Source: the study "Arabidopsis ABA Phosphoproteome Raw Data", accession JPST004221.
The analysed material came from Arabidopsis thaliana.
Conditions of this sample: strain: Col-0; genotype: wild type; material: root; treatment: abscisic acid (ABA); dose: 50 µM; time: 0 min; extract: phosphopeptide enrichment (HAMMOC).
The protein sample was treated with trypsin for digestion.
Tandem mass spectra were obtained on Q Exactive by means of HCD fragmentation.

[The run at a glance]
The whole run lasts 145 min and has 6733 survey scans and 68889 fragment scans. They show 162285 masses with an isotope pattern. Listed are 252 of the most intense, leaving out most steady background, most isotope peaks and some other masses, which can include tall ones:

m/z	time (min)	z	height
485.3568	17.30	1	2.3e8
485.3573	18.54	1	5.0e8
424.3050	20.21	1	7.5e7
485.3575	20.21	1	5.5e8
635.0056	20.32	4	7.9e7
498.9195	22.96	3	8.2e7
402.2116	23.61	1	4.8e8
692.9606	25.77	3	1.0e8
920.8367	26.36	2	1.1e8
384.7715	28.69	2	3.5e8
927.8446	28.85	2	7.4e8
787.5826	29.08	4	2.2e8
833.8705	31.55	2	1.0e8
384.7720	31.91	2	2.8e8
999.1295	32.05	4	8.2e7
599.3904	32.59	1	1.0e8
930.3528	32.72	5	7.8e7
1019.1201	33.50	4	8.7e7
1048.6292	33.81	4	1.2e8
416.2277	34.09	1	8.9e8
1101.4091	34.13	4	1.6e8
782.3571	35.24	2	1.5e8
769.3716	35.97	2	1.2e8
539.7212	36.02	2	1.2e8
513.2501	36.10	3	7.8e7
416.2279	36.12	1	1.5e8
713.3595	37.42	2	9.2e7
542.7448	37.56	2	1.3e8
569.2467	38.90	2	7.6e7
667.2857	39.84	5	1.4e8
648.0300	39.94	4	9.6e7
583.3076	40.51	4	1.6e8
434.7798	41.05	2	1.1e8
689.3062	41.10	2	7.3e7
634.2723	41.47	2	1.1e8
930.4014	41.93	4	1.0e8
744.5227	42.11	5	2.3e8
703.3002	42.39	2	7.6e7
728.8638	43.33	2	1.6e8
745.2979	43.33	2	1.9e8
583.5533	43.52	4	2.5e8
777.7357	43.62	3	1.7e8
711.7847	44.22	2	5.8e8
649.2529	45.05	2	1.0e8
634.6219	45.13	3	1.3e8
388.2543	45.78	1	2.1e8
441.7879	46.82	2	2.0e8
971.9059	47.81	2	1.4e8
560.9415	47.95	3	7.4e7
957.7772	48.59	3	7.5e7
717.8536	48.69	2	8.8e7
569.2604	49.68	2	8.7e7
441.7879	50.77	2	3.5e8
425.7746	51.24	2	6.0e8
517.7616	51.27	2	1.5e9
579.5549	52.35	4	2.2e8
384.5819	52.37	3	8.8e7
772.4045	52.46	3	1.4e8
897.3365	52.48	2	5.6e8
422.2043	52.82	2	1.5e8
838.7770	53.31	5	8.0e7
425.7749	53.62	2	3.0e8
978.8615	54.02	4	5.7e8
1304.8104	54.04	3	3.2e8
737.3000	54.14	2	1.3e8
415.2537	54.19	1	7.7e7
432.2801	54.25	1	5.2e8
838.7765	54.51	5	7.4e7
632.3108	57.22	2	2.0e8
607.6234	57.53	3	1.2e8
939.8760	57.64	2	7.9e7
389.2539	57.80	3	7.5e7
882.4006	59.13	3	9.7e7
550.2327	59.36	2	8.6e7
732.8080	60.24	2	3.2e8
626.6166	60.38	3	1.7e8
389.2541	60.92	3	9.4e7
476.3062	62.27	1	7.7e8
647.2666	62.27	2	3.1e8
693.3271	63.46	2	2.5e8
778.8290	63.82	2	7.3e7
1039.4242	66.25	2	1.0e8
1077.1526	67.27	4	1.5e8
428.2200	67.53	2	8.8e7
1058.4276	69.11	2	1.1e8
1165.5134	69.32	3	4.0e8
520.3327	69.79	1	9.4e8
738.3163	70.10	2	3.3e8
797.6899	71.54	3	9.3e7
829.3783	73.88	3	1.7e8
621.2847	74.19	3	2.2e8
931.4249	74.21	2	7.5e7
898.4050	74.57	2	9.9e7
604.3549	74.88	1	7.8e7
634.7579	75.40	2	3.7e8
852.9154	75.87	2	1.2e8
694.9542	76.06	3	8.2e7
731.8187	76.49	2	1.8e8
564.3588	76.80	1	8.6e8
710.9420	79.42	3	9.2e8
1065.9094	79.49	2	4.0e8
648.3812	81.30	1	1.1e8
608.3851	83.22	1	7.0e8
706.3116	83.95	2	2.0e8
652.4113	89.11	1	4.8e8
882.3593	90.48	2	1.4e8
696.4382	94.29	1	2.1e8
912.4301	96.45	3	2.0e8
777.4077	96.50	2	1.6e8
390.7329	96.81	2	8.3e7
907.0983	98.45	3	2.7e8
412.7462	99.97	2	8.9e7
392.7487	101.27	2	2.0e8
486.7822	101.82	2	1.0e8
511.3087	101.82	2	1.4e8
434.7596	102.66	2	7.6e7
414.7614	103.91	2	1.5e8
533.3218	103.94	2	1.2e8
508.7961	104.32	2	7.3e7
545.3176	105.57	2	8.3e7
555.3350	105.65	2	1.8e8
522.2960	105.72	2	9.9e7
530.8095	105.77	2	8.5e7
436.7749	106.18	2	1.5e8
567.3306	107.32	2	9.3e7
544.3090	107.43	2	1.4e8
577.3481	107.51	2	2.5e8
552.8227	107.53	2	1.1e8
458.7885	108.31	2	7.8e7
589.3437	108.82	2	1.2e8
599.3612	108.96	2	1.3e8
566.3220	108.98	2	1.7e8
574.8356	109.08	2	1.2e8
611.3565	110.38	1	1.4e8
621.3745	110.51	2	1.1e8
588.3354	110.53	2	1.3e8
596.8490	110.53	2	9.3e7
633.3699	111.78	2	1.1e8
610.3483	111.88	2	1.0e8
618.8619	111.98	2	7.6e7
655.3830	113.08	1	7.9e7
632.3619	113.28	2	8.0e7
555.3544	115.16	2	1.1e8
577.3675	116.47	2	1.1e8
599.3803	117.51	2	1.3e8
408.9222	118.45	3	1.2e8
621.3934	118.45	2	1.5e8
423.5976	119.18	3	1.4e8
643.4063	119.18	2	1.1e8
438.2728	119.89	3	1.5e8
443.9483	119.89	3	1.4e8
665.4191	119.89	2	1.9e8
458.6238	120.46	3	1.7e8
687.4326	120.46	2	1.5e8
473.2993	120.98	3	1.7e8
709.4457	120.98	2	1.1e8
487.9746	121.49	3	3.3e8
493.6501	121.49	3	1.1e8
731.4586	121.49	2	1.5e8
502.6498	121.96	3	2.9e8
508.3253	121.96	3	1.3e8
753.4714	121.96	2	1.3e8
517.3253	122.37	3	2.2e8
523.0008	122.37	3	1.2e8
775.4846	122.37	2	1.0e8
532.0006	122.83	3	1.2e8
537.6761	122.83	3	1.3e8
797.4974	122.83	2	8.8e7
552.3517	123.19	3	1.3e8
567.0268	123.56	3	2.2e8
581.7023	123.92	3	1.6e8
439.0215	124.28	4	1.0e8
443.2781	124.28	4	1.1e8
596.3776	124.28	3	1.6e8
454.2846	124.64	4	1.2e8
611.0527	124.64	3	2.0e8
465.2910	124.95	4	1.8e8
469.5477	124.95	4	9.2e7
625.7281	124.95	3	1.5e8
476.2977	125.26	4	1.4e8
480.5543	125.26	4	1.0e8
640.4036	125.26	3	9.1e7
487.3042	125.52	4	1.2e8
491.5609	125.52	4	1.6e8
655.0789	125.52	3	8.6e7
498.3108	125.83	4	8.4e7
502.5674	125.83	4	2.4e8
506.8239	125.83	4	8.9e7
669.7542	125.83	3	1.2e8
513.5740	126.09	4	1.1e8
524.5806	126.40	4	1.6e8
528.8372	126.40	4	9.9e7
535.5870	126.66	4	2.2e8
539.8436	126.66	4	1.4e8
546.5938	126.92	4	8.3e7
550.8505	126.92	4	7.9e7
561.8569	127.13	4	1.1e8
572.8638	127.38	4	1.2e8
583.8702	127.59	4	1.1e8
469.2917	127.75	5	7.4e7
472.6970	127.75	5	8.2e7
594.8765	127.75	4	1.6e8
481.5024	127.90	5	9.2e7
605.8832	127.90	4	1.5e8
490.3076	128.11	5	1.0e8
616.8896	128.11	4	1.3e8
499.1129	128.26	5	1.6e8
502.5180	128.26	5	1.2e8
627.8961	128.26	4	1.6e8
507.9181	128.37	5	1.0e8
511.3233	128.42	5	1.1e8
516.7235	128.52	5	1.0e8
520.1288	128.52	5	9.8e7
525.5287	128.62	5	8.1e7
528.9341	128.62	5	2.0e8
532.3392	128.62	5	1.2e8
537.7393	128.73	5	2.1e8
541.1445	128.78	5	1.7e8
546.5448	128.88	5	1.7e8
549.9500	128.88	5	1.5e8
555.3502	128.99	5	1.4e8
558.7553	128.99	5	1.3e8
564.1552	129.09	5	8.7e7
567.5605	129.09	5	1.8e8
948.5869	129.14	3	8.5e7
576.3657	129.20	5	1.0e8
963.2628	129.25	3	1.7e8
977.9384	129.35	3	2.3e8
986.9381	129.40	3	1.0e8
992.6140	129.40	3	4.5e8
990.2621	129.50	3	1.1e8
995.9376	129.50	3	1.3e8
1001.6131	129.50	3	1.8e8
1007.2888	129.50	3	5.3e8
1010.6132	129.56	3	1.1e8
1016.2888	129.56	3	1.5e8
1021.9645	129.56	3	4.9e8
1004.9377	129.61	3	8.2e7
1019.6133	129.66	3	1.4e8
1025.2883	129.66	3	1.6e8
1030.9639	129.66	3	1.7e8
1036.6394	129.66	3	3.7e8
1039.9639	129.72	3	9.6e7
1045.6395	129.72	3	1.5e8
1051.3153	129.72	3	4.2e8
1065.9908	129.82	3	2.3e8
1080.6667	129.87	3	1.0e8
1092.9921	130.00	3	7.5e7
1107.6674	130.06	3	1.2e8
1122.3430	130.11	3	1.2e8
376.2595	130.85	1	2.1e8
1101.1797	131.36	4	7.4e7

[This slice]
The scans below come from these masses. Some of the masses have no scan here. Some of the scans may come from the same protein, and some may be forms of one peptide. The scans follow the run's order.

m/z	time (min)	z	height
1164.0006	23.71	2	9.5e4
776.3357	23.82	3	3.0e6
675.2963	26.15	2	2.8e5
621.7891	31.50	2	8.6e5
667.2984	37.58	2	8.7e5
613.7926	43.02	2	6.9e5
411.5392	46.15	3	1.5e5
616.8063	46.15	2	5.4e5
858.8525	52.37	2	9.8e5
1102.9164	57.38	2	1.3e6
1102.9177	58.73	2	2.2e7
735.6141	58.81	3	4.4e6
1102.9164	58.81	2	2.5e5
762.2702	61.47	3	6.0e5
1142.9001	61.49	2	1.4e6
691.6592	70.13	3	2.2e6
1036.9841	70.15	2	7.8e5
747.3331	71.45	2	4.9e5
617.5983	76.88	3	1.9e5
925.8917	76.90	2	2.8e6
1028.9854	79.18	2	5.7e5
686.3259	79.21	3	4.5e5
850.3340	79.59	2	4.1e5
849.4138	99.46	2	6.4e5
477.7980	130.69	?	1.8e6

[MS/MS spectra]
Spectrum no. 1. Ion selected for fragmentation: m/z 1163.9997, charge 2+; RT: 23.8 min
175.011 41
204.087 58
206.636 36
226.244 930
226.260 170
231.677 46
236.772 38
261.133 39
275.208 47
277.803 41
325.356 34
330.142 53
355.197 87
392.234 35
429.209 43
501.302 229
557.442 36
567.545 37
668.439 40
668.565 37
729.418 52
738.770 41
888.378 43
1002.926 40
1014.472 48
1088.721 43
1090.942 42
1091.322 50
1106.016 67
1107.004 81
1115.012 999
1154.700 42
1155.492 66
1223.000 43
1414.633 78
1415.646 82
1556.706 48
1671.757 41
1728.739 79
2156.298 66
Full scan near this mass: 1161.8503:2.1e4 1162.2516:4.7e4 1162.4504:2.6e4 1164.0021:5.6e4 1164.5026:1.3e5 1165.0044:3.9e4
Annotation:
ion	m/z
p-H3PO4 2+	1115.01
y4	501.30
int(PEK)	355.20
y13-H3PO4 isotope	1415.65
b16-H3PO4	1728.74
y13-H3PO4	1414.63
p-NH3 2+	1155.49
b3	330.14
y6	729.42
y18-H3PO4 2+	1014.47
y2	275.21
b4	429.21
b19 2+	1090.94
y15-H3PO4	1671.76
Possible identities:
1. SNQVEEKS[Phospho]EGEGEDVEPEKK, probability 0.90

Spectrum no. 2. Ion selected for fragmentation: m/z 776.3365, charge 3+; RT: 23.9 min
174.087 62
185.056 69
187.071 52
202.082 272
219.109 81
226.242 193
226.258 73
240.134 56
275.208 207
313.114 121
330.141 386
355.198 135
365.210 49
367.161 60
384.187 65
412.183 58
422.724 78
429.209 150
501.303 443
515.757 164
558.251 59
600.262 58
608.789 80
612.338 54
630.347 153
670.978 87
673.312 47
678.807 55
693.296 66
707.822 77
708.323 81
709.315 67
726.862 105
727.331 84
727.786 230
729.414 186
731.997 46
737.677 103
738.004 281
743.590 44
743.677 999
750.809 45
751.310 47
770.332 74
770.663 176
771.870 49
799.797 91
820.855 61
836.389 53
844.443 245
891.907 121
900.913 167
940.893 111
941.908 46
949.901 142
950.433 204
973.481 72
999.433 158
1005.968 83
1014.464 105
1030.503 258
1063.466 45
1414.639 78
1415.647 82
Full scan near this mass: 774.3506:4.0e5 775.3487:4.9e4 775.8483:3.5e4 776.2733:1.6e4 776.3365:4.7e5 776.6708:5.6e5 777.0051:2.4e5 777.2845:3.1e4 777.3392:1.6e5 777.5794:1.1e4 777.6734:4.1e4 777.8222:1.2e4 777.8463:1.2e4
Same neutral mass as scan 1, in a different charge state and at about the same time. Recurring here: that scan's b3, b4, y2, y4 and y6.
Annotation:
ion	m/z
p-H3PO4 3+	743.68
y4	501.30
b3	330.14
b2	202.08
y9	1030.50
y7	844.44
y2	275.21
y6	729.41
p-NH3 3+	770.66
y16-H3PO4 2+	900.91
y9 2+	515.76
y17 2+	999.43
y5	630.35
b4	429.21
y16 2+	949.90
int(PEK)	355.20
b3-NH3	313.11
y16-H2O 2+	940.89
b14 2+	799.80
y13-H3PO4 isotope	1415.65
y13-H3PO4 2+ isotope	708.32
y11 2+	608.79
y7 2+	422.72
y13-H3PO4	1414.64
y13-H3PO4 2+	707.82
p-H2O 3+	770.33
y8	973.48
b2-NH3	185.06
y18 3+	709.32
b13-H3PO4 2+	693.30
a2	174.09
y14 2+	820.86
b5	558.25
b4-NH3	412.18
b11-H3PO4 2+	600.26
y5-H2O	612.34
y15-H3PO4 2+	836.39
int(EG)	187.07
y6 2+	365.21
y14-H3PO4 2+	771.87
b14-H3PO4 2+ isotope	751.31
y12 2+	673.31
y18 2+	1063.47
b14-H3PO4 2+	750.81
Possible identities:
1. SNQVEEKS[Phospho]EGEGEDVEPEKK, probability 0.99

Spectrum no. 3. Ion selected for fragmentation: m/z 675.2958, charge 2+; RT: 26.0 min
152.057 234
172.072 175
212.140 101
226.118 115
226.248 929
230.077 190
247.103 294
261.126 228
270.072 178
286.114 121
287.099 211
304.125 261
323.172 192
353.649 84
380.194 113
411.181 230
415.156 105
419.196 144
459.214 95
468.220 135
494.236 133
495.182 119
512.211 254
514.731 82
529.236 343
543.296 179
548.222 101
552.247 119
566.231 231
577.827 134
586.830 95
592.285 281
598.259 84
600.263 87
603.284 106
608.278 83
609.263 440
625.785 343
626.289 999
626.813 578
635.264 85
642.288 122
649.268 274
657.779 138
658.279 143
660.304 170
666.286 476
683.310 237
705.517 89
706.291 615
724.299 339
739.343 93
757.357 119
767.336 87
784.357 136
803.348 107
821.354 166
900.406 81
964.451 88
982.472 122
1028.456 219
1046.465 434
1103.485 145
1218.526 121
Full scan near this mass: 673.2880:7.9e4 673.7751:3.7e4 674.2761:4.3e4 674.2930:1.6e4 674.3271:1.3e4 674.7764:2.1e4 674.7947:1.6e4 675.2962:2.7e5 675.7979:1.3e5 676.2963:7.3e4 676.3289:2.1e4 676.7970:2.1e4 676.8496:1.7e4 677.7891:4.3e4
Annotation:
ion	m/z
y6	626.29
b7-H2O	706.29
p-H2O 2+	666.29
y6-NH3	609.26
b10	1046.47
y5	529.24
b7	724.30
y2	247.10
b6-H2O	649.27
y3	304.13
y5-NH3	512.21
y7	683.31
b5	566.23
b2	261.13
b10-H2O	1028.46
y3-NH3	287.10
int(PPQ)	323.17
y2-NH3	230.08
int(GN)	172.07
b7-CH4SO	660.30
b8	821.35
b11	1103.49
b4	419.20
y8	784.36
int(PPQGN)	494.24
b10-CH4SO	982.47
y3-H2O	286.11
b8-CH4SO	757.36
int(PQ)	226.12
int(GPPQ)	380.19
b8-H2O	803.35
b6-CH4SO	603.28
y4-NH3	415.16
b5-H2O	548.22
y8-NH3	767.34
Possible identities:
1. LM[Oxidation]GTM[Oxidation]TGPPQGNN, probability 0.99

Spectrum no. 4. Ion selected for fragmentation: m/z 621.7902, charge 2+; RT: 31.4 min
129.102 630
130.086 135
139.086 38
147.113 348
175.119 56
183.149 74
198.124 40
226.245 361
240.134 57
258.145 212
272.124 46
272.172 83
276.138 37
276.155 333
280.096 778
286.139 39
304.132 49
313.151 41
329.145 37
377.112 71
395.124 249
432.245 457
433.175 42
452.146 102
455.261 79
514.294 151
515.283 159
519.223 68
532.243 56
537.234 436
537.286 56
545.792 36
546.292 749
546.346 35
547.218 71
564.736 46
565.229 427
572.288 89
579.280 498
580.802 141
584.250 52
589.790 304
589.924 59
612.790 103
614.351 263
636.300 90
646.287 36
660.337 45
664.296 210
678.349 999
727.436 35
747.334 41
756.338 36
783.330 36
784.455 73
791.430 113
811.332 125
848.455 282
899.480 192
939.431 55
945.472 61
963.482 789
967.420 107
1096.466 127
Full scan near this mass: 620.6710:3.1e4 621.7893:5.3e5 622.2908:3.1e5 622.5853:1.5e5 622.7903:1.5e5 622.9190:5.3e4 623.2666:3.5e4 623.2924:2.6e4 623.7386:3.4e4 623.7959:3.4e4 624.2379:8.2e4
Annotation:
ion	m/z
y6	678.35
y9	963.48
b2	280.10
y10 2+	546.29
y1-H2O	129.10
y5	579.28
y4	432.25
a5	537.23
b5	565.23
y1	147.11
y2	276.16
p-CH4SO 2+	589.79
y8	848.46
y6-CH4SO	614.35
b3	395.12
y2-H2O	258.15
b6	664.30
y9-CH4SO	899.48
y5-CH4SO	515.28
y10-CH4SO 2+	514.29
y1-NH3	130.09
b10	1096.47
b7	811.33
y7	791.43
b9	967.42
p-H2O 2+	612.79
b4	452.15
a6	636.30
y8-CH4SO	784.46
b5-H2O	547.22
b3-H2O	377.11
y9-H2O	945.47
y10-H2O 2+	537.29
a9	939.43
int(VM[Oxidation]G)	304.13
y6-H2O	660.34
int(M[Oxidation]GVE)	433.18
b7-CH4SO	747.33
int(DGI)	286.14
b6-H2O	646.29
y7-CH4SO	727.44
Possible identities:
1. C[Trioxidation]KDGIVM[Oxidation]GVEK, probability 0.90

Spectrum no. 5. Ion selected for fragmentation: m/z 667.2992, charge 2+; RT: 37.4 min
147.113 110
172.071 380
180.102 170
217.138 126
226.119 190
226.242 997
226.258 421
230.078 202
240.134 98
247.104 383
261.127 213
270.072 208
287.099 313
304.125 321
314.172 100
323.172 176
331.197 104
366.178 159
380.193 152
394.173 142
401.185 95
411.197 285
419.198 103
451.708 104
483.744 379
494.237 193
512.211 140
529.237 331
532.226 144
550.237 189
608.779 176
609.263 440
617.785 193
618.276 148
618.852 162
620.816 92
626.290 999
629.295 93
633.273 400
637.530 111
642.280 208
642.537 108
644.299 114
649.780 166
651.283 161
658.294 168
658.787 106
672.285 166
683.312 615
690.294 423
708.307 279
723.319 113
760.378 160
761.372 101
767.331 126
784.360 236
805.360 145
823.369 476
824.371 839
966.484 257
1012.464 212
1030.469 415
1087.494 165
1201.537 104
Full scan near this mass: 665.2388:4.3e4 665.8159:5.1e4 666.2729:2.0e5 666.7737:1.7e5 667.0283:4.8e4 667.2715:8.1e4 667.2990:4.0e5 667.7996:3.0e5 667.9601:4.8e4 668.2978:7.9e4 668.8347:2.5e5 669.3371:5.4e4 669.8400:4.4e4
Compared with scan 3, this peptide measures about 15.99 Da lighter. Shared peaks include scan 3's b2, b4, y2, y3, y5, y6, y7 and y8. Moved by the same mass: that scan's b5 to 550.24, b7 to 708.31, b8 to 805.36, b10 to 1030.47, b11 to 1087.49.
Annotation:
ion	m/z
y6	626.29
y7	683.31
y6-NH3	609.26
b7-H2O	690.29
b10	1030.47
b6-H2O	633.27
y2	247.10
int(GN)	172.07
y5	529.24
y3	304.13
y3-NH3	287.10
b7	708.31
y8	784.36
b2	261.13
b10-H2O	1012.46
y2-NH3	230.08
int(PPQGN)	494.24
int(PQ)	226.12
b5	550.24
int(PPQ)	323.17
p-H2O 2+	658.29
b11	1087.49
b6	651.28
int(GPPQ)	380.19
b8	805.36
b5-H2O	532.23
y5-NH3	512.21
y8-NH3	767.33
p-NH3 2+	658.79
b12	1201.54
b4	419.20
b4-H2O	401.19
Possible identities:
1. LM[Oxidation]GTMTGPPQGNN, probability 0.99

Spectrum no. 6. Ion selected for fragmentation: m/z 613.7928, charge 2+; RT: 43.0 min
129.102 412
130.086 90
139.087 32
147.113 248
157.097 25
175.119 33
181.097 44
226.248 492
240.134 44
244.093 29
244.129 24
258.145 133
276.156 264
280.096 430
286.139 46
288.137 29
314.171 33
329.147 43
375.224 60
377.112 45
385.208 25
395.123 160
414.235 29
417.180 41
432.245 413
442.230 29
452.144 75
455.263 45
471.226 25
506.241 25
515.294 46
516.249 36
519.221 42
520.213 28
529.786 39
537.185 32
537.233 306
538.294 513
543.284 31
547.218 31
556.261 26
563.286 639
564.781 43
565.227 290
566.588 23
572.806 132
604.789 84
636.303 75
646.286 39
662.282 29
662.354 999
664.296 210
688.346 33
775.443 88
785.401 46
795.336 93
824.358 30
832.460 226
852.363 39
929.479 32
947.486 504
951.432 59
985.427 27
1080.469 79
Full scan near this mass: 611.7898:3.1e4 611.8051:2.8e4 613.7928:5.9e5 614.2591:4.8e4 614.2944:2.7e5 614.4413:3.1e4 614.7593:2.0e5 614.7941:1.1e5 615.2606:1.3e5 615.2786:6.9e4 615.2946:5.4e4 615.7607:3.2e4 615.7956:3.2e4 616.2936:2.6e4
Against scan 4, the neutral mass is about 15.99 Da lighter. Recurring here: scan 4's b2, b3, b4, b5, b6, y1, y2 and y4. Moved by the same mass: that scan's b7 to 795.34, b9 to 951.43, b10 to 1080.47, y5 to 563.29, y6 to 662.35.
Annotation:
ion	m/z
y6	662.35
y5	563.29
y10 2+	538.29
y9	947.49
b2	280.10
y4	432.25
y1-H2O	129.10
a5	537.23
b5	565.23
y2	276.16
y1	147.11
y8	832.46
b6	664.30
b3	395.12
y2-H2O	258.15
b7	795.34
y1-NH3	130.09
y7	775.44
p-H2O 2+	604.79
b10	1080.47
a6	636.30
b4	452.14
y3	375.22
b9	951.43
int(DGI)	286.14
b3-H2O	377.11
int(MGVE)	417.18
b6-H2O	646.29
y10-NH3 2+	529.79
b8	852.36
y9-H2O	929.48
b5-H2O	547.22
int(VMG)	288.14
y4-H2O	414.24
int(GV)	157.10
int(DGIV)	385.21
int(KD)	244.13
Possible identities:
1. C[Trioxidation]KDGIVMGVEK, probability 0.90

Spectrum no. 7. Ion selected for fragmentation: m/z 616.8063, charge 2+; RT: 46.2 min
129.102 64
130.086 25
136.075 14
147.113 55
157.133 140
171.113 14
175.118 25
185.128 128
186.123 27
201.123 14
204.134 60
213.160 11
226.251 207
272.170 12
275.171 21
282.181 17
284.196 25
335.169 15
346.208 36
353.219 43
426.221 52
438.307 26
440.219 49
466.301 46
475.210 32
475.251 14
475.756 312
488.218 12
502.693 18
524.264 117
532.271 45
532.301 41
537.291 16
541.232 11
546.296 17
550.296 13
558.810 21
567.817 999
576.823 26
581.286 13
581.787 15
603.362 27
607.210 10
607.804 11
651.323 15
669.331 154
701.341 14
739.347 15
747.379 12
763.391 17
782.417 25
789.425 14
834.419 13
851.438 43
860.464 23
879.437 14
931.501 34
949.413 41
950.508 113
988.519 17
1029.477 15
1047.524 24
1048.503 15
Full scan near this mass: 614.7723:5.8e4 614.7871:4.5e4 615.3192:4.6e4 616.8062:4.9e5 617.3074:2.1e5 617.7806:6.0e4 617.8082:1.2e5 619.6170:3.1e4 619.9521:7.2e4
Annotation:
ion	m/z
p-H3PO4 2+	567.82
y10-H3PO4 2+	475.76
y7	669.33
a2	157.13
b2	185.13
y10-H3PO4	950.51
y1-H2O	129.10
y2	204.13
y1	147.11
y9-H3PO4 2+	426.22
b5-H3PO4	466.30
y6	532.27
b4-H3PO4	353.22
y9-H3PO4	851.44
y9	949.41
y11-H3PO4 2+	532.30
y4	346.21
b10-H3PO4	931.50
y9 2+	475.21
b6-H3PO4	603.36
y2-H2O	186.12
y8	782.42
y1-NH3	130.09
b3	284.20
b9-H3PO4	860.46
y3	275.17
b11-H3PO4	988.52
y7 2+	335.17
y7-H2O	651.32
y11 2+ isotope	581.79
b10	1029.48
b8-H3PO4	789.43
b6	701.34
y5	475.25
y11 2+	581.29
p-H2O 2+	607.80
int(LV)	213.16
Possible identities:
1. ALVS[Phospho]IHGEAAGK, probability 0.99

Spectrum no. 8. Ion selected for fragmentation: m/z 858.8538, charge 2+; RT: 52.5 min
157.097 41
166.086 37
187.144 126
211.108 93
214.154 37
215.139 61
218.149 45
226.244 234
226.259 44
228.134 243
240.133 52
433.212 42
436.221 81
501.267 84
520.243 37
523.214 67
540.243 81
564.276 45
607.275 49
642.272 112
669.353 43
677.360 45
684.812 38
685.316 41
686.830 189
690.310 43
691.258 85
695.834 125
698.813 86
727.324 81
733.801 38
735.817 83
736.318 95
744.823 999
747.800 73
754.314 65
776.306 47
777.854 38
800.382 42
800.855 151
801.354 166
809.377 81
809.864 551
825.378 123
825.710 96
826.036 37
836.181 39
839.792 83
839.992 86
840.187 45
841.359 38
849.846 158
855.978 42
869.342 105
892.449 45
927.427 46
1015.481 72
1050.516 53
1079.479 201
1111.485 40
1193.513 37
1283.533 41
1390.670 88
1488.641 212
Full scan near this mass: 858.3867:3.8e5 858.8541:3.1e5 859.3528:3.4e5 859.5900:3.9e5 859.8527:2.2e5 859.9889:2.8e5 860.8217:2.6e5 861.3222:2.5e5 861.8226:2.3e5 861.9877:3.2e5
Annotation:
ion	m/z
p-H3PO4 2+	809.86
y10	1079.48
p-H2O 2+	849.85
y8	869.34
y7-H2O	736.32
y10 2+	540.24
y10-CH4SO	1015.48
y7	754.31
y6	607.28
y7-CH4SO	690.31
y4	433.21
a2	214.15
y5	520.24
y11	1193.51
Possible identities:
1. QLS[Phospho]DNPLDM[Oxidation]SSSNGR, probability 0.90

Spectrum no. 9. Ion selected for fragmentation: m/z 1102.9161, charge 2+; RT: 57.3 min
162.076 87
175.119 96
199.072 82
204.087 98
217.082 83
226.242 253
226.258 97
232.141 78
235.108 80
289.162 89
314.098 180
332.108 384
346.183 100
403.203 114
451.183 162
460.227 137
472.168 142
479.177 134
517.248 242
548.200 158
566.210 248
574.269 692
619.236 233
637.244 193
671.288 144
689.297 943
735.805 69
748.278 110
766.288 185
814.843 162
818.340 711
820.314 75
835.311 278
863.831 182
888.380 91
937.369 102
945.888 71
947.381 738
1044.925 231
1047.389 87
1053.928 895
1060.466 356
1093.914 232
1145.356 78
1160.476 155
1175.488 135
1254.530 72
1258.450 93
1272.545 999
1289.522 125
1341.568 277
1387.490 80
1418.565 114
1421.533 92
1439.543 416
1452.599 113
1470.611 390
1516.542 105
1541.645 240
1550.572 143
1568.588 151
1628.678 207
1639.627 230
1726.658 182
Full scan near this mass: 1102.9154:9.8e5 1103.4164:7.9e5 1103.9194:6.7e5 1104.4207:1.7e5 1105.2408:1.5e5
Annotation:
ion	m/z
y14	1272.55
y9	689.30
p-H3PO4 2+	1053.93
y11	947.38
y10	818.34
y8	574.27
y15	1439.54
y16-H3PO4	1470.61
b3	332.11
y12	1060.47
b8-H3PO4	835.31
y15-H3PO4	1341.57
b5	566.21
y7	517.25
y17-H3PO4	1541.65
b6-H2O	619.24
p-H2O 2+	1093.91
y17	1639.63
y18-H3PO4	1628.68
b6	637.24
b7	766.29
y18 2+	863.83
y18	1726.66
b3-H2O	314.10
y18-H3PO4 2+	814.84
a4	451.18
b5-H2O	548.20
b11-H3PO4	1160.48
y16	1568.59
y9-H2O	671.29
y16-H2O	1550.57
y6	460.23
y13	1175.49
b4	479.18
b12-H3PO4	1289.52
b13-H3PO4	1418.57
y5	403.20
b7-H2O	748.28
b13	1516.54
y19 2+	937.37
y4	346.18
y1	175.12
b11	1258.45
y15-H2O	1421.53
y19-H3PO4 2+	888.38
y3	289.16
b10-H3PO4	1047.39
b2	217.08
b2-H2O	199.07
int(FS)	235.11
b12	1387.49
y2	232.14
y17 2+	820.31
y14-H2O	1254.53
y20-H3PO4 2+	945.89
y16-H3PO4 2+	735.81
Possible identities:
1. DTDFSAES[Phospho]PDLEEDGGGGGGGR, probability 0.99

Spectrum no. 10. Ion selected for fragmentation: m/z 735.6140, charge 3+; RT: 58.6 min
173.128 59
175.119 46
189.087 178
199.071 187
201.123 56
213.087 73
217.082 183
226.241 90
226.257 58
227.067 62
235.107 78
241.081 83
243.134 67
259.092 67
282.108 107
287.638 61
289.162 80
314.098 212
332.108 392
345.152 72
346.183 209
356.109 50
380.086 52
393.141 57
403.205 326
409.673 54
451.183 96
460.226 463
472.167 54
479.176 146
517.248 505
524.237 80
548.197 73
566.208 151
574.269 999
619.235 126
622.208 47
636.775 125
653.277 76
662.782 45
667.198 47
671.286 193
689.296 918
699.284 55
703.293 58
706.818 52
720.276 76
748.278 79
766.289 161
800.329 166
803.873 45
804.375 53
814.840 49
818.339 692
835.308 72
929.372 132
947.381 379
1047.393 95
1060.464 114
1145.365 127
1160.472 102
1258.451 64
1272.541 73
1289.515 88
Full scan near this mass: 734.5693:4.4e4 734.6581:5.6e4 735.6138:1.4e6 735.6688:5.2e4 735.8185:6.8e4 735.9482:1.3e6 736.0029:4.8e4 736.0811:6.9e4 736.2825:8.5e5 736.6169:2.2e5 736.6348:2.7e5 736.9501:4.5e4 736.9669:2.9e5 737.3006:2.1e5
Same neutral mass as scan 9, in a different charge state. The peaks in common include that scan's y6, y7, y8, y9, y10, y11, y12 and y14.
Annotation:
ion	m/z
y8	574.27
y9	689.30
y10	818.34
y7	517.25
y6	460.23
b3	332.11
y11	947.38
y5	403.21
b3-H2O	314.10
y4	346.18
y9-H2O	671.29
b2-H2O	199.07
b2	217.08
a2	189.09
y10-H2O	800.33
b7	766.29
b5	566.21
b4	479.18
y11-H2O	929.37
b10	1145.37
b6-H2O	619.24
y14 2+	636.78
y12	1060.46
b11-H3PO4	1160.47
a4	451.18
b10-H3PO4	1047.39
b12-H3PO4	1289.52
int(EE-H2O)	241.08
y3	289.16
b7-H2O	748.28
int(FS)	235.11
y15 2+	720.28
b5-H2O	548.20
int(PD)	213.09
y14	1272.54
y9 2+	345.15
b8-H3PO4	835.31
int(LE)	243.13
int(EE)	259.09
b11	1258.45
y8 2+	287.64
int(PDLEED)	699.28
y10 2+	409.67
int(S[Phospho]PD)	380.09
y18-H3PO4 2+	814.84
y1	175.12
Possible identities:
1. DTDFSAES[Phospho]PDLEEDGGGGGGGR, probability 0.99

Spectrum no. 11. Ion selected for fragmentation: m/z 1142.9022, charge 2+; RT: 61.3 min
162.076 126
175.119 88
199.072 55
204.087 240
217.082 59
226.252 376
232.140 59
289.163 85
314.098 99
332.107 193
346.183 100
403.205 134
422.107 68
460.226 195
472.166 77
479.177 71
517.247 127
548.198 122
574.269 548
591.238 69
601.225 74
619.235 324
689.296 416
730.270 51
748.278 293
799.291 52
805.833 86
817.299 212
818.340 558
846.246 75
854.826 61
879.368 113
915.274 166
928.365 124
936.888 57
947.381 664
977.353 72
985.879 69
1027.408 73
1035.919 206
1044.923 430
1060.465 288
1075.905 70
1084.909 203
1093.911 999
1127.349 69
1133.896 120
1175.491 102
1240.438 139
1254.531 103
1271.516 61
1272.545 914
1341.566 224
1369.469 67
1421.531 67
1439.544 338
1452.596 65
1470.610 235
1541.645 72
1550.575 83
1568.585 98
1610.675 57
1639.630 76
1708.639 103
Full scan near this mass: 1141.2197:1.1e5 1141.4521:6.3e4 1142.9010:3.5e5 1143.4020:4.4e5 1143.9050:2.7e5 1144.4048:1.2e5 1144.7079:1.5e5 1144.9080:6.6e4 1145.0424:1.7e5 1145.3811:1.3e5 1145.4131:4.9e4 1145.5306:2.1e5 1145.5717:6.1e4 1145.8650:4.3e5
Against scan 10, this peptide measures about 79.97 Da heavier. The peaks in common include scan 10's y6, y7, y8, y9, y10, y11, y12 and y14.
Annotation:
ion	m/z
p-H3PO4 2+	1093.91
y14	1272.55
y11	947.38
y10	818.34
y8	574.27
y9	689.30
y15	1439.54
b6-H3PO4	619.24
b7-H3PO4	748.28
y12	1060.47
y16-H3PO4	1470.61
y15-H3PO4	1341.57
y6	460.23
b3	332.11
b8-H3PO4	915.27
b11-H3PO4	1240.44
y5	403.21
y7	517.25
y19-H3PO4 2+	928.37
b5-H3PO4	548.20
p-H2O 2+	1133.90
y14-H2O	1254.53
y18-H3PO4	1708.64
y13	1175.49
y4	346.18
b3-H2O	314.10
y16	1568.59
y1	175.12
y3	289.16
y16-H2O	1550.58
y17	1639.63
y17-H3PO4	1541.65
y19 2+	977.35
b4	479.18
b10-H3PO4	1127.35
y20-H3PO4 2+	985.88
y15-H2O	1421.53
y18-H3PO4 2+	854.83
b2	217.08
y2	232.14
b2-H2O	199.07
Possible identities:
1. DTDFS[Phospho]AES[Phospho]PDLEEDGGGGGGGR, probability 0.99

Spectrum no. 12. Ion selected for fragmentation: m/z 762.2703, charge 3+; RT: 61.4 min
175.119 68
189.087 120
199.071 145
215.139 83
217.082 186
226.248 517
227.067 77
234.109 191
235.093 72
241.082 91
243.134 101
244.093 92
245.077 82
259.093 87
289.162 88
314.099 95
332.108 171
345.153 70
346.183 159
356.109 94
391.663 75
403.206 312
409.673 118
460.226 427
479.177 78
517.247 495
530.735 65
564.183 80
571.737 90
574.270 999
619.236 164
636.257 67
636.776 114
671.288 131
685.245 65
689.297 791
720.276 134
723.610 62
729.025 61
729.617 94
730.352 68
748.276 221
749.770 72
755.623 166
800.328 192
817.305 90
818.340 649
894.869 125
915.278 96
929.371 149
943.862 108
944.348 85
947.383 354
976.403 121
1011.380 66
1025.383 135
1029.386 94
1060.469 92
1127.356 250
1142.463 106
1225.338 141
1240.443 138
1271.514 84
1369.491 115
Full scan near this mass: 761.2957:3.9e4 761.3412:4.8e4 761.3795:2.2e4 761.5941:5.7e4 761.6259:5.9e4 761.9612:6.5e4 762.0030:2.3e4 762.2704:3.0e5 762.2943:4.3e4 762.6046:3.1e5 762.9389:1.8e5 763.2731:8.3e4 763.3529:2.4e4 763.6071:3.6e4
The same neutral mass as scan 11, at another charge and at about the same time. Recurring here: scan 11's y5, y6, y7, y8, y9, y10, y11 and y12.
Annotation:
ion	m/z
y8	574.27
y9	689.30
y10	818.34
y7	517.25
y6	460.23
y11	947.38
y5	403.21
b10-H3PO4	1127.36
b7-H3PO4	748.28
y10-H2O	800.33
b2	217.08
b3	332.11
b6-H3PO4	619.24
y4	346.18
y11-H2O	929.37
b2-H2O	199.07
b10	1225.34
b11-H3PO4	1240.44
y15 2+	720.28
y9-H2O	671.29
a2	189.09
y10 2+	409.67
b12-H3PO4	1369.49
y14 2+	636.78
int(LE)	243.13
b8-H3PO4	915.28
b3-H2O	314.10
p-H3PO4 3+	729.62
y12	1060.47
int(EE-H2O)	241.08
y3	289.16
int(EE)	259.09
int(LE-CO)	215.14
int(ED)	245.08
b4	479.18
int(ED-H2O)	227.07
y9 2+	345.15
y1	175.12
y12 2+	530.74
Possible identities:
1. DTDFS[Phospho]AES[Phospho]PDLEEDGGGGGGGR, probability 0.99

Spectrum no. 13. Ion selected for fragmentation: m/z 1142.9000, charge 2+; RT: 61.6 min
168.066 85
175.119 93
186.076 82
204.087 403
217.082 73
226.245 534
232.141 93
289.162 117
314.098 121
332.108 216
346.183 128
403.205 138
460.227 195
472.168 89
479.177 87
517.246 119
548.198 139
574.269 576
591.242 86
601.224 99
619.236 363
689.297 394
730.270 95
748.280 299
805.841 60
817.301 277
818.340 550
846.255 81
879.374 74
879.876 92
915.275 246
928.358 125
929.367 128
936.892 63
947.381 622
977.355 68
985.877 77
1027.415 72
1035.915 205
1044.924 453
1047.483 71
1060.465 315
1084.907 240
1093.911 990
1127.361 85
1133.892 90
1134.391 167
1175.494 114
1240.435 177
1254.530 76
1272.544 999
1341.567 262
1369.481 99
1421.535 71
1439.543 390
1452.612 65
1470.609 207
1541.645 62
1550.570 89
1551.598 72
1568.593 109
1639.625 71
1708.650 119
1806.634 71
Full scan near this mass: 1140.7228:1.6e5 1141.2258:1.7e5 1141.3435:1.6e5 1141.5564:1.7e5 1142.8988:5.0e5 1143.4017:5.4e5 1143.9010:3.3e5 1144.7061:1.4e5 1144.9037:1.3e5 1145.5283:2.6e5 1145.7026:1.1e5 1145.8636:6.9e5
Same neutral mass as scan 12, in a different charge state and at about the same time. The peaks in common include scan 12's y5, y6, y7, y8, y9, y10, y11 and y12.
Annotation:
ion	m/z
y14	1272.54
p-H3PO4 2+	1093.91
y11	947.38
y8	574.27
y10	818.34
y9	689.30
y15	1439.54
b6-H3PO4	619.24
y12	1060.47
b7-H3PO4	748.28
y15-H3PO4	1341.57
b8-H3PO4	915.28
b3	332.11
y16-H3PO4	1470.61
y6	460.23
b11-H3PO4	1240.44
p-NH3 2+	1134.39
b5-H3PO4	548.20
y5	403.21
y4	346.18
y11-H2O	929.37
y19-H3PO4 2+	928.36
b3-H2O	314.10
y7	517.25
y18-H3PO4	1708.65
y3	289.16
y13	1175.49
y16	1568.59
b12-H3PO4	1369.48
y2	232.14
y1	175.12
p-H2O 2+	1133.89
y16-H2O	1550.57
b4	479.18
b10-H3PO4	1127.36
b7	846.26
y20-H3PO4 2+	985.88
y14-H2O	1254.53
b2	217.08
y15-H2O	1421.54
y18	1806.63
y17	1639.63
y19 2+	977.36
y17-H3PO4	1541.65
Possible identities:
1. DTDFS[Phospho]AES[Phospho]PDLEEDGGGGGGGR, probability 0.99

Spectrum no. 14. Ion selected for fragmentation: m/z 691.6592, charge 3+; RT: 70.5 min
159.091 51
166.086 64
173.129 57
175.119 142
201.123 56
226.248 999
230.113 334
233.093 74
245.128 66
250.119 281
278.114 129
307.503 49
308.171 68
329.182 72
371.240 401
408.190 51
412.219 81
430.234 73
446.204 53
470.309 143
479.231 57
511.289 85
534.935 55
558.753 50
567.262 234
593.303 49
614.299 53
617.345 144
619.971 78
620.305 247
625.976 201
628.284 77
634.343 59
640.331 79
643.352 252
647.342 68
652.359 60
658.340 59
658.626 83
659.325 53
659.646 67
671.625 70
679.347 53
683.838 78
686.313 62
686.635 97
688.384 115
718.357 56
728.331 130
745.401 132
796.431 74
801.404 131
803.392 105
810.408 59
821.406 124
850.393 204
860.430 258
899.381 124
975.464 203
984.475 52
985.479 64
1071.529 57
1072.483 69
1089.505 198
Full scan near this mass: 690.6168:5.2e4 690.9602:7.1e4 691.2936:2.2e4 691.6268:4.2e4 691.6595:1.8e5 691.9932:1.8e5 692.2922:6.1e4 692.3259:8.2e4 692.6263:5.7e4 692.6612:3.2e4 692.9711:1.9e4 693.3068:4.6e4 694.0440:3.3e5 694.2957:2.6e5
Annotation:
ion	m/z
y3	371.24
b2	230.11
y8	860.43
y9	975.46
y10	1089.51
y5	617.35
y4	470.31
y1	175.12
y7	745.40
b7	821.41
y6	688.38
b7-H2O	803.39
b5-H2O	511.29
b4-H2O	412.22
b6-H2O	640.33
y8-CH4SO	796.43
b4	430.23
b3	329.18
y10-NH3	1072.48
b8 isotope	985.48
b6	658.34
y9-H2O 2+	479.23
b8	984.48
Possible identities:
1. TQVTVEYYNDN[Deamidated]GAM[Oxidation]VPVR, probability 0.99

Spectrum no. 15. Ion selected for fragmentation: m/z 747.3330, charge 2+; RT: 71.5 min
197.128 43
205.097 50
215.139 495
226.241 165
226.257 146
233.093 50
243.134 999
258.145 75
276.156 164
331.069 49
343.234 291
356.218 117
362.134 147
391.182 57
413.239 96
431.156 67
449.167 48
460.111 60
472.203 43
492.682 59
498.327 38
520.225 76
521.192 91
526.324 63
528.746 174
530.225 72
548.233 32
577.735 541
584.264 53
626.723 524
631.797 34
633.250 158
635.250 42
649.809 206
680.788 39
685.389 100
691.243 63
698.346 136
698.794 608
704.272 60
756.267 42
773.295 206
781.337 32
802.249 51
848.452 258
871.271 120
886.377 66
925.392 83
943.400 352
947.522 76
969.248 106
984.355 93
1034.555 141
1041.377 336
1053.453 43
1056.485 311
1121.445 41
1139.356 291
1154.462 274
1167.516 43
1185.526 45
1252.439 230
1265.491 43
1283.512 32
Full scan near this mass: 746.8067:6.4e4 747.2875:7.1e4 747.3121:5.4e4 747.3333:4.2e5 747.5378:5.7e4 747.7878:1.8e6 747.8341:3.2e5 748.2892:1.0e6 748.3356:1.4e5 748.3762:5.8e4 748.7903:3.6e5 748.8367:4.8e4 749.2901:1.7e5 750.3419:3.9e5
Annotation:
ion	m/z
y3	343.23
y8	848.45
b3-H3PO4	362.13
y10	1034.56
p-H3PO4 2+	698.35
y7	685.39
y9	947.52
b3	460.11
b2-H3PO4	233.09
b2	331.07
b4-H3PO4	449.17
b10-H3PO4	1053.45
b5-H3PO4	548.23
Possible identities:
1. S[Phospho]YESVYGDAVPVK, probability 0.90

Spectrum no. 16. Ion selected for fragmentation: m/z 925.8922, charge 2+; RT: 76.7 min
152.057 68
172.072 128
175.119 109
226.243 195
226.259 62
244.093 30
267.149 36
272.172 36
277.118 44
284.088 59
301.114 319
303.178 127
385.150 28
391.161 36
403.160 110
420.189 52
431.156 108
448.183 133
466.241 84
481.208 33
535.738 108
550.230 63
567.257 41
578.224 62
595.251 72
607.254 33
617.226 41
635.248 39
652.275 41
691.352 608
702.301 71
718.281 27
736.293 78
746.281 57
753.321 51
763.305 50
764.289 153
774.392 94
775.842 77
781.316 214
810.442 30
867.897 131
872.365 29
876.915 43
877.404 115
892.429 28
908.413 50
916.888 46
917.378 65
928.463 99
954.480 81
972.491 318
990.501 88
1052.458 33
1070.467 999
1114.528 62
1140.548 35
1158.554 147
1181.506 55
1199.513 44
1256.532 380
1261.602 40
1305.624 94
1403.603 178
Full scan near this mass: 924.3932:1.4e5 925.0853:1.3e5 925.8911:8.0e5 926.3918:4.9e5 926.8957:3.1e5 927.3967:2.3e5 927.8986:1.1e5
Annotation:
ion	m/z
y9	1070.47
y6	691.35
y11	1256.53
b3	301.11
y9-H3PO4	972.49
b7	781.32
y12	1403.60
b7-NH3	764.29
y11-H3PO4	1158.55
b4	448.18
b2	172.07
y3	303.18
y1	175.12
b4-NH3	431.16
y9 2+	535.74
y12-H3PO4	1305.62
y7-H3PO4	774.39
y4	466.24
y13 2+	775.84
b5	595.25
y12 2+	702.30
p-NH3 2+	917.38
b5-NH3	578.22
b3-NH3	284.09
y10-H2O	1181.51
a4	420.19
a7	753.32
b7-H2O	763.31
p-H2O 2+	916.89
int(EF)	277.12
y10	1199.51
a5	567.26
b6	652.28
b6-NH3	635.25
int(NEF)	391.16
int(EFFG)	481.21
y9-H2O	1052.46
int(NE)	244.09
y7	872.37
Possible identities:
1. GNEFFGEPTT[Phospho]PQYGAR, probability 0.99

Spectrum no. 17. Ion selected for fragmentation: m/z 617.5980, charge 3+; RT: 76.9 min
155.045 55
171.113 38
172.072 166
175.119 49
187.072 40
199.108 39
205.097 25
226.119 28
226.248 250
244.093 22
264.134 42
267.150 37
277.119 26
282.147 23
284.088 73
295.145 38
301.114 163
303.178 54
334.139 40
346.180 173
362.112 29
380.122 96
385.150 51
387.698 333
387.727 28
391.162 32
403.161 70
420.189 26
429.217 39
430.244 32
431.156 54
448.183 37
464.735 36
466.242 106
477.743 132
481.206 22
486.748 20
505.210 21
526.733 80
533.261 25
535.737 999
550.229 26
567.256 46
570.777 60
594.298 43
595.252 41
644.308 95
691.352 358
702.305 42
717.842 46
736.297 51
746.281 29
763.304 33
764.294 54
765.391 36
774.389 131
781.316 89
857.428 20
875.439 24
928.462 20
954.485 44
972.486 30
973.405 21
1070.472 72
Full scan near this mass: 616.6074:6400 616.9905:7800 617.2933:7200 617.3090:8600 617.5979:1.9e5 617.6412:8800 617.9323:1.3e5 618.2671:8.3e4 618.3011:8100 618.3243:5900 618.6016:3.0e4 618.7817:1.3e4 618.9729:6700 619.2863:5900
The same neutral mass as scan 16, in a different charge state and at about the same time. Shared peaks include that scan's b7, y1, y3, y4, y6, y9, y9 2+ and y12 2+.
Annotation:
ion	m/z
y9 2+	535.74
y6	691.35
y7-H3PO4 2+	387.70
y6 2+	346.18
b2	172.07
b3	301.11
y7-H3PO4	774.39
y4	466.24
int(PTT[Phospho])	380.12
b7	781.32
y9-H2O 2+	526.73
b3-NH3	284.09
y9	1070.47
b2-NH3	155.05
y3	303.18
b7-NH3	764.29
b4-NH3	431.16
y1	175.12
a5	567.26
y5	594.30
y12 2+	702.31
b5	595.25
int(GE)	187.07
int(FGE)	334.14
int(PT)	199.11
int(FF)	295.15
int(PT-CO)	171.11
int(FF-CO)	267.15
b4	448.18
b7-H2O	763.30
int(NEF)	391.16
y9-H3PO4	972.49
int(PTT[Phospho]-H2O)	362.11
int(PQ)	226.12
a4	420.19
int(EF)	277.12
int(FG)	205.10
y8-H3PO4	875.44
int(NE)	244.09
int(EFFG)	481.21
y9-H3PO4 2+	486.75
Possible identities:
1. GNEFFGEPTT[Phospho]PQYGAR, probability 0.98

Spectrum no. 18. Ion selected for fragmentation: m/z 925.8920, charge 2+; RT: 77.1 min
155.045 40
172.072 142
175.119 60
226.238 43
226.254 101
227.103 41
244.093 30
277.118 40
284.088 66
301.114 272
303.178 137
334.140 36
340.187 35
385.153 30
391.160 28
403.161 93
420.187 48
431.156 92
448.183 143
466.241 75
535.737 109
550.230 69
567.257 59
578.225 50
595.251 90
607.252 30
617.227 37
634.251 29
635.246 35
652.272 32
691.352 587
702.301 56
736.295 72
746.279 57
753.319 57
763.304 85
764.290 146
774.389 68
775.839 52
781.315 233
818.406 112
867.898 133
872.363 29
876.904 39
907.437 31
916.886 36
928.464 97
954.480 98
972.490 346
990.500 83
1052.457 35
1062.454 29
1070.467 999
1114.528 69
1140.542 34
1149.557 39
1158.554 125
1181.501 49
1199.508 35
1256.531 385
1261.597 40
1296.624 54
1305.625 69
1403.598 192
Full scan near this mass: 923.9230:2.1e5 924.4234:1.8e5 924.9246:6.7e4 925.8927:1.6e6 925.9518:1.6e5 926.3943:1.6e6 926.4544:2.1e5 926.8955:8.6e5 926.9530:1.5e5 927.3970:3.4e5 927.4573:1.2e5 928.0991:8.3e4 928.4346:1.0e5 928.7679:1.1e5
Same precursor as scan 16 and at about the same time. Recurring here: that scan's y7, y9, y9 2+, y10, y11, y12, y12 2+ and y13 2+.
Annotation:
ion	m/z
y9	1070.47
y6	691.35
y11	1256.53
y9-H3PO4	972.49
b3	301.11
b7	781.32
y12	1403.60
b7-NH3	764.29
b4	448.18
b2	172.07
y3	303.18
y11-H3PO4	1158.55
y9 2+	535.74
b4-NH3	431.16
b5	595.25
b7-H2O	763.30
y4	466.24
y12-H3PO4	1305.63
y7-H3PO4	774.39
b3-NH3	284.09
y1	175.12
a5	567.26
a7	753.32
y12 2+	702.30
y13 2+	775.84
b5-NH3	578.23
y10-H2O	1181.50
a4	420.19
int(EP)	227.10
b2-NH3	155.05
int(EF)	277.12
p-H3PO4 2+	876.90
int(FGE)	334.14
p-H2O 2+	916.89
y10	1199.51
b6-NH3	635.25
y9-H2O	1052.46
b6	652.27
int(NE)	244.09
y7	872.36
b10-H3PO4	1062.45
int(NEF)	391.16
Possible identities:
1. GNEFFGEPTT[Phospho]PQYGAR, probability 0.99

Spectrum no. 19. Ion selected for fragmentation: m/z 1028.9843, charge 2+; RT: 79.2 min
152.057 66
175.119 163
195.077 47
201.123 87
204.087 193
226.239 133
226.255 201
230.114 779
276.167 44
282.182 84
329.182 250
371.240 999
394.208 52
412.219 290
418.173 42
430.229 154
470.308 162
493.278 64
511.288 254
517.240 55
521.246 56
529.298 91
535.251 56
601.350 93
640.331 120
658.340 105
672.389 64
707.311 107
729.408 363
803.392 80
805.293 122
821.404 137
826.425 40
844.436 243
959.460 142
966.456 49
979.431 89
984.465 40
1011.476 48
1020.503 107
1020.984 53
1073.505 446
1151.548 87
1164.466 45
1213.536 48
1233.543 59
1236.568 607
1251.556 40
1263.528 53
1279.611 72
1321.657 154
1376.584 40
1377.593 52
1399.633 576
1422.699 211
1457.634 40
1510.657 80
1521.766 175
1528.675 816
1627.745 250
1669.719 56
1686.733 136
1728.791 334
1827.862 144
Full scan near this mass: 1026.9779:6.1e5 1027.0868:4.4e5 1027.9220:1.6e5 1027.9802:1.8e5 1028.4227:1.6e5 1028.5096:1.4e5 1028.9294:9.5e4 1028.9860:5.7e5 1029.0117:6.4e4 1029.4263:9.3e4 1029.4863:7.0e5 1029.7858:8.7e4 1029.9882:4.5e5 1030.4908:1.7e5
Relative to scan 14, this peptide measures about 16.00 Da lighter. Shared peaks include scan 14's b3, b4, b6, b7, b8, y1, y3 and y4. Moved by the same mass: scan 14's y5 to 601.35, y6 to 672.39, y7 to 729.41, y8 to 844.44, y9 to 959.46.
Annotation:
ion	m/z
y3	371.24
y13	1528.68
b2	230.11
y11	1236.57
y12	1399.63
y10	1073.51
y7	729.41
y15	1728.79
b4-H2O	412.22
b5-H2O	511.29
b3	329.18
y14	1627.75
y8	844.44
y1	175.12
y4	470.31
b4	430.23
y16	1827.86
y9	959.46
b7	821.40
b15	1686.73
b6-H2O	640.33
b6	658.34
y5	601.35
b5	529.30
int(VT)	201.12
b7-H2O	803.39
y13-H2O	1510.66
y6	672.39
b15-NH3	1669.72
b8-H2O	966.46
b10	1213.54
b8	984.47
Possible identities:
1. TQVTVEYYNDN[Deamidated]GAMVPVR, probability 0.99

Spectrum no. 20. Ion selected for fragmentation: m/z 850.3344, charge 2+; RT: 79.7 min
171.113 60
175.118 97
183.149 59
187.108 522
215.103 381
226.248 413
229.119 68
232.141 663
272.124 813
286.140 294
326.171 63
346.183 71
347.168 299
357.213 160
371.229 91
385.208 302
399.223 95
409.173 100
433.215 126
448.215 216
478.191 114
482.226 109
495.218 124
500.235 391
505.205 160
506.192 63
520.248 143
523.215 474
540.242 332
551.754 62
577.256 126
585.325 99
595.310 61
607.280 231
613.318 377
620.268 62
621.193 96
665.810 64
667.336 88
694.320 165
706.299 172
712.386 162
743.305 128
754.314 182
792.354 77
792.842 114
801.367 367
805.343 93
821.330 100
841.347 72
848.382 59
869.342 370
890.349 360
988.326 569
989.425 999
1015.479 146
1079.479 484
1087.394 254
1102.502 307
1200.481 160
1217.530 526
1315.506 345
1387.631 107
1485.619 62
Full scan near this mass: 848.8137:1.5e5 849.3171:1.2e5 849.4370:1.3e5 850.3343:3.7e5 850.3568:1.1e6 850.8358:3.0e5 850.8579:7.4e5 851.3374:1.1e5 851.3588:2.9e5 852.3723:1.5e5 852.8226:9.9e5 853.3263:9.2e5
Against scan 8, the neutral mass is about 17.04 Da lighter. Recurring here: scan 8's y4, y5, y6, y7, y8, y10 and y10 2+.
Annotation:
ion	m/z
y2	232.14
y10	1079.48
b5-H3PO4	523.22
y8	869.34
y10 2+	540.24
y6	607.28
y7	754.31
y10-CH4SO	1015.48
y5	520.25
y4	433.22
b4-H3PO4	409.17
y1	175.12
b5	621.19
y8-CH4SO	805.34
y3	346.18
int(PLD)	326.17
b6-H3PO4	620.27
b8-H3PO4	848.38
Possible identities:
1. [Gln->pyro-Glu]-QLS[Phospho]DNPLDM[Oxidation]SSSNGR, probability 0.99

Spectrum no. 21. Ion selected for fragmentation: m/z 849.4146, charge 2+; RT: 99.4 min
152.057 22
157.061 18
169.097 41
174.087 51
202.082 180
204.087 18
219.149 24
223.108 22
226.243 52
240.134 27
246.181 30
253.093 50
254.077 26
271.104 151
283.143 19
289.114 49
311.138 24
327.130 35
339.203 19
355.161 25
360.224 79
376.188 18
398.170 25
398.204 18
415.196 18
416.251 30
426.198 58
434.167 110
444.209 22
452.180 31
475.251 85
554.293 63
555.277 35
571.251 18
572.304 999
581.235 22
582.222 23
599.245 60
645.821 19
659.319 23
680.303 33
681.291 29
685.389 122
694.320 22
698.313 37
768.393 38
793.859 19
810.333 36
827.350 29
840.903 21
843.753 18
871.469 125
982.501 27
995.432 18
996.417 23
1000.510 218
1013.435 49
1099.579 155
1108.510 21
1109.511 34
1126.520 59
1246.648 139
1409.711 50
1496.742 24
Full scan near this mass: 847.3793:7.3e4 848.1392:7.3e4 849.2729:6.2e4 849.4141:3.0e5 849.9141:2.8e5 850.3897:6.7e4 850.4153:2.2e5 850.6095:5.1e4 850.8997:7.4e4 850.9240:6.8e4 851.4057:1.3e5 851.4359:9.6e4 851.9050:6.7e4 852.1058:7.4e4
Annotation:
ion	m/z
b2	202.08
b3-H2O	271.10
b4-H2O	434.17
y3	360.22
y5-NH3	554.29
b5	599.25
b9	1126.52
a2	174.09
b3	289.11
b8	1013.44
b6	698.31
b7-NH3	810.33
b9-H2O isotope	1109.51
b6-H2O	680.30
b4	452.18
y2	246.18
b6-NH3	681.29
b7	827.35
y8-NH3	982.50
int(SYF)	398.17
b5-NH3	582.22
b8-NH3	996.42
b5-H2O	581.24
b9-H2O	1108.51
int(FVE)	376.19
a5	571.25
int(VEW)	415.20
b8-H2O	995.43
Possible identities:
1. NSSYFVEWIPNNVK selected as M+1, probability 0.90

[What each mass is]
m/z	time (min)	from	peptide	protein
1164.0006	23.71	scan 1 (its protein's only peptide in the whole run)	SNQVEEKS[Phospho]EGEGEDVEPEKK	PHOX3 (rests on one peptide)
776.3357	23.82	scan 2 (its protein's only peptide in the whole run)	SNQVEEKS[Phospho]EGEGEDVEPEKK	PHOX3 (rests on one peptide)
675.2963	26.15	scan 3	LM[Oxidation]GTM[Oxidation]TGPPQGNN	CBSDUF2
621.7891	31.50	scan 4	C[Trioxidation]KDGIVM[Oxidation]GVEK	PAG1
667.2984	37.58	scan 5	LM[Oxidation]GTMTGPPQGNN	CBSDUF2
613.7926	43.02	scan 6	C[Trioxidation]KDGIVMGVEK	PAG1
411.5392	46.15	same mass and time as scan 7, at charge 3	ALVS[Phospho]IHGEAAGK	CBSDUF2
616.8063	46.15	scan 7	ALVS[Phospho]IHGEAAGK	CBSDUF2
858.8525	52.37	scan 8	QLS[Phospho]DNPLDM[Oxidation]SSSNGR	KIN13B
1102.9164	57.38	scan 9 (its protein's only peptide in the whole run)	DTDFSAES[Phospho]PDLEEDGGGGGGGR	At5g28040 (rests on one peptide)
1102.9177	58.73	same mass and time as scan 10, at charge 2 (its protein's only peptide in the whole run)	DTDFSAES[Phospho]PDLEEDGGGGGGGR	At5g28040 (rests on one peptide)
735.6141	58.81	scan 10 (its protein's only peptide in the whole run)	DTDFSAES[Phospho]PDLEEDGGGGGGGR	At5g28040 (rests on one peptide)
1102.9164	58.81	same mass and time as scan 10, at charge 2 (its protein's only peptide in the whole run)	DTDFSAES[Phospho]PDLEEDGGGGGGGR	At5g28040 (rests on one peptide)
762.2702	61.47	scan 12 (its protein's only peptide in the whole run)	DTDFS[Phospho]AES[Phospho]PDLEEDGGGGGGGR	At5g28040 (rests on one peptide)
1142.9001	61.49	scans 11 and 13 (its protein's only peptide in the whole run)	DTDFS[Phospho]AES[Phospho]PDLEEDGGGGGGGR	At5g28040 (rests on one peptide)
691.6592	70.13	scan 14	TQVTVEYYNDN[Deamidated]GAM[Oxidation]VPVR	SAM2
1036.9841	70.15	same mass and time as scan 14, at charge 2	TQVTVEYYNDN[Deamidated]GAM[Oxidation]VPVR	SAM2
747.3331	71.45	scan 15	S[Phospho]YESVYGDAVPVK	PAG1
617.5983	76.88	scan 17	GNEFFGEPTT[Phospho]PQYGAR	KIN13B
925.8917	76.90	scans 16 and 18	GNEFFGEPTT[Phospho]PQYGAR	KIN13B
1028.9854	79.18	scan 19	TQVTVEYYNDN[Deamidated]GAMVPVR	SAM2
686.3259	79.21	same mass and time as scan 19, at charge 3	TQVTVEYYNDN[Deamidated]GAMVPVR	SAM2
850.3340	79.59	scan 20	[Gln->pyro-Glu]-QLS[Phospho]DNPLDM[Oxidation]SSSNGR	KIN13B
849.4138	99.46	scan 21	NSSYFVEWIPNNVK selected as M+1	TUBB3 (or a close relative)
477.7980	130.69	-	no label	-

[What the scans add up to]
- Scans 3, 5 and 7: 2 peptides of DUF21 domain-containing protein At4g14230 (CBSDUF2, Q4V3C7). These scans cover residues 193-204 and 483-495 of its 495 residues.
- Scans 4, 6 and 15: 2 peptides of Proteasome subunit alpha type-3 (PAG1, O23715). These scans cover residues 42-52 and 98-110 of its 249 residues.
- Scans 8, 16, 17, 18 and 20: 2 peptides of Kinesin-like protein KIN-13B (KIN13B, Q940Y8). These scans cover residues 17-31 and 71-86 of its 684 residues.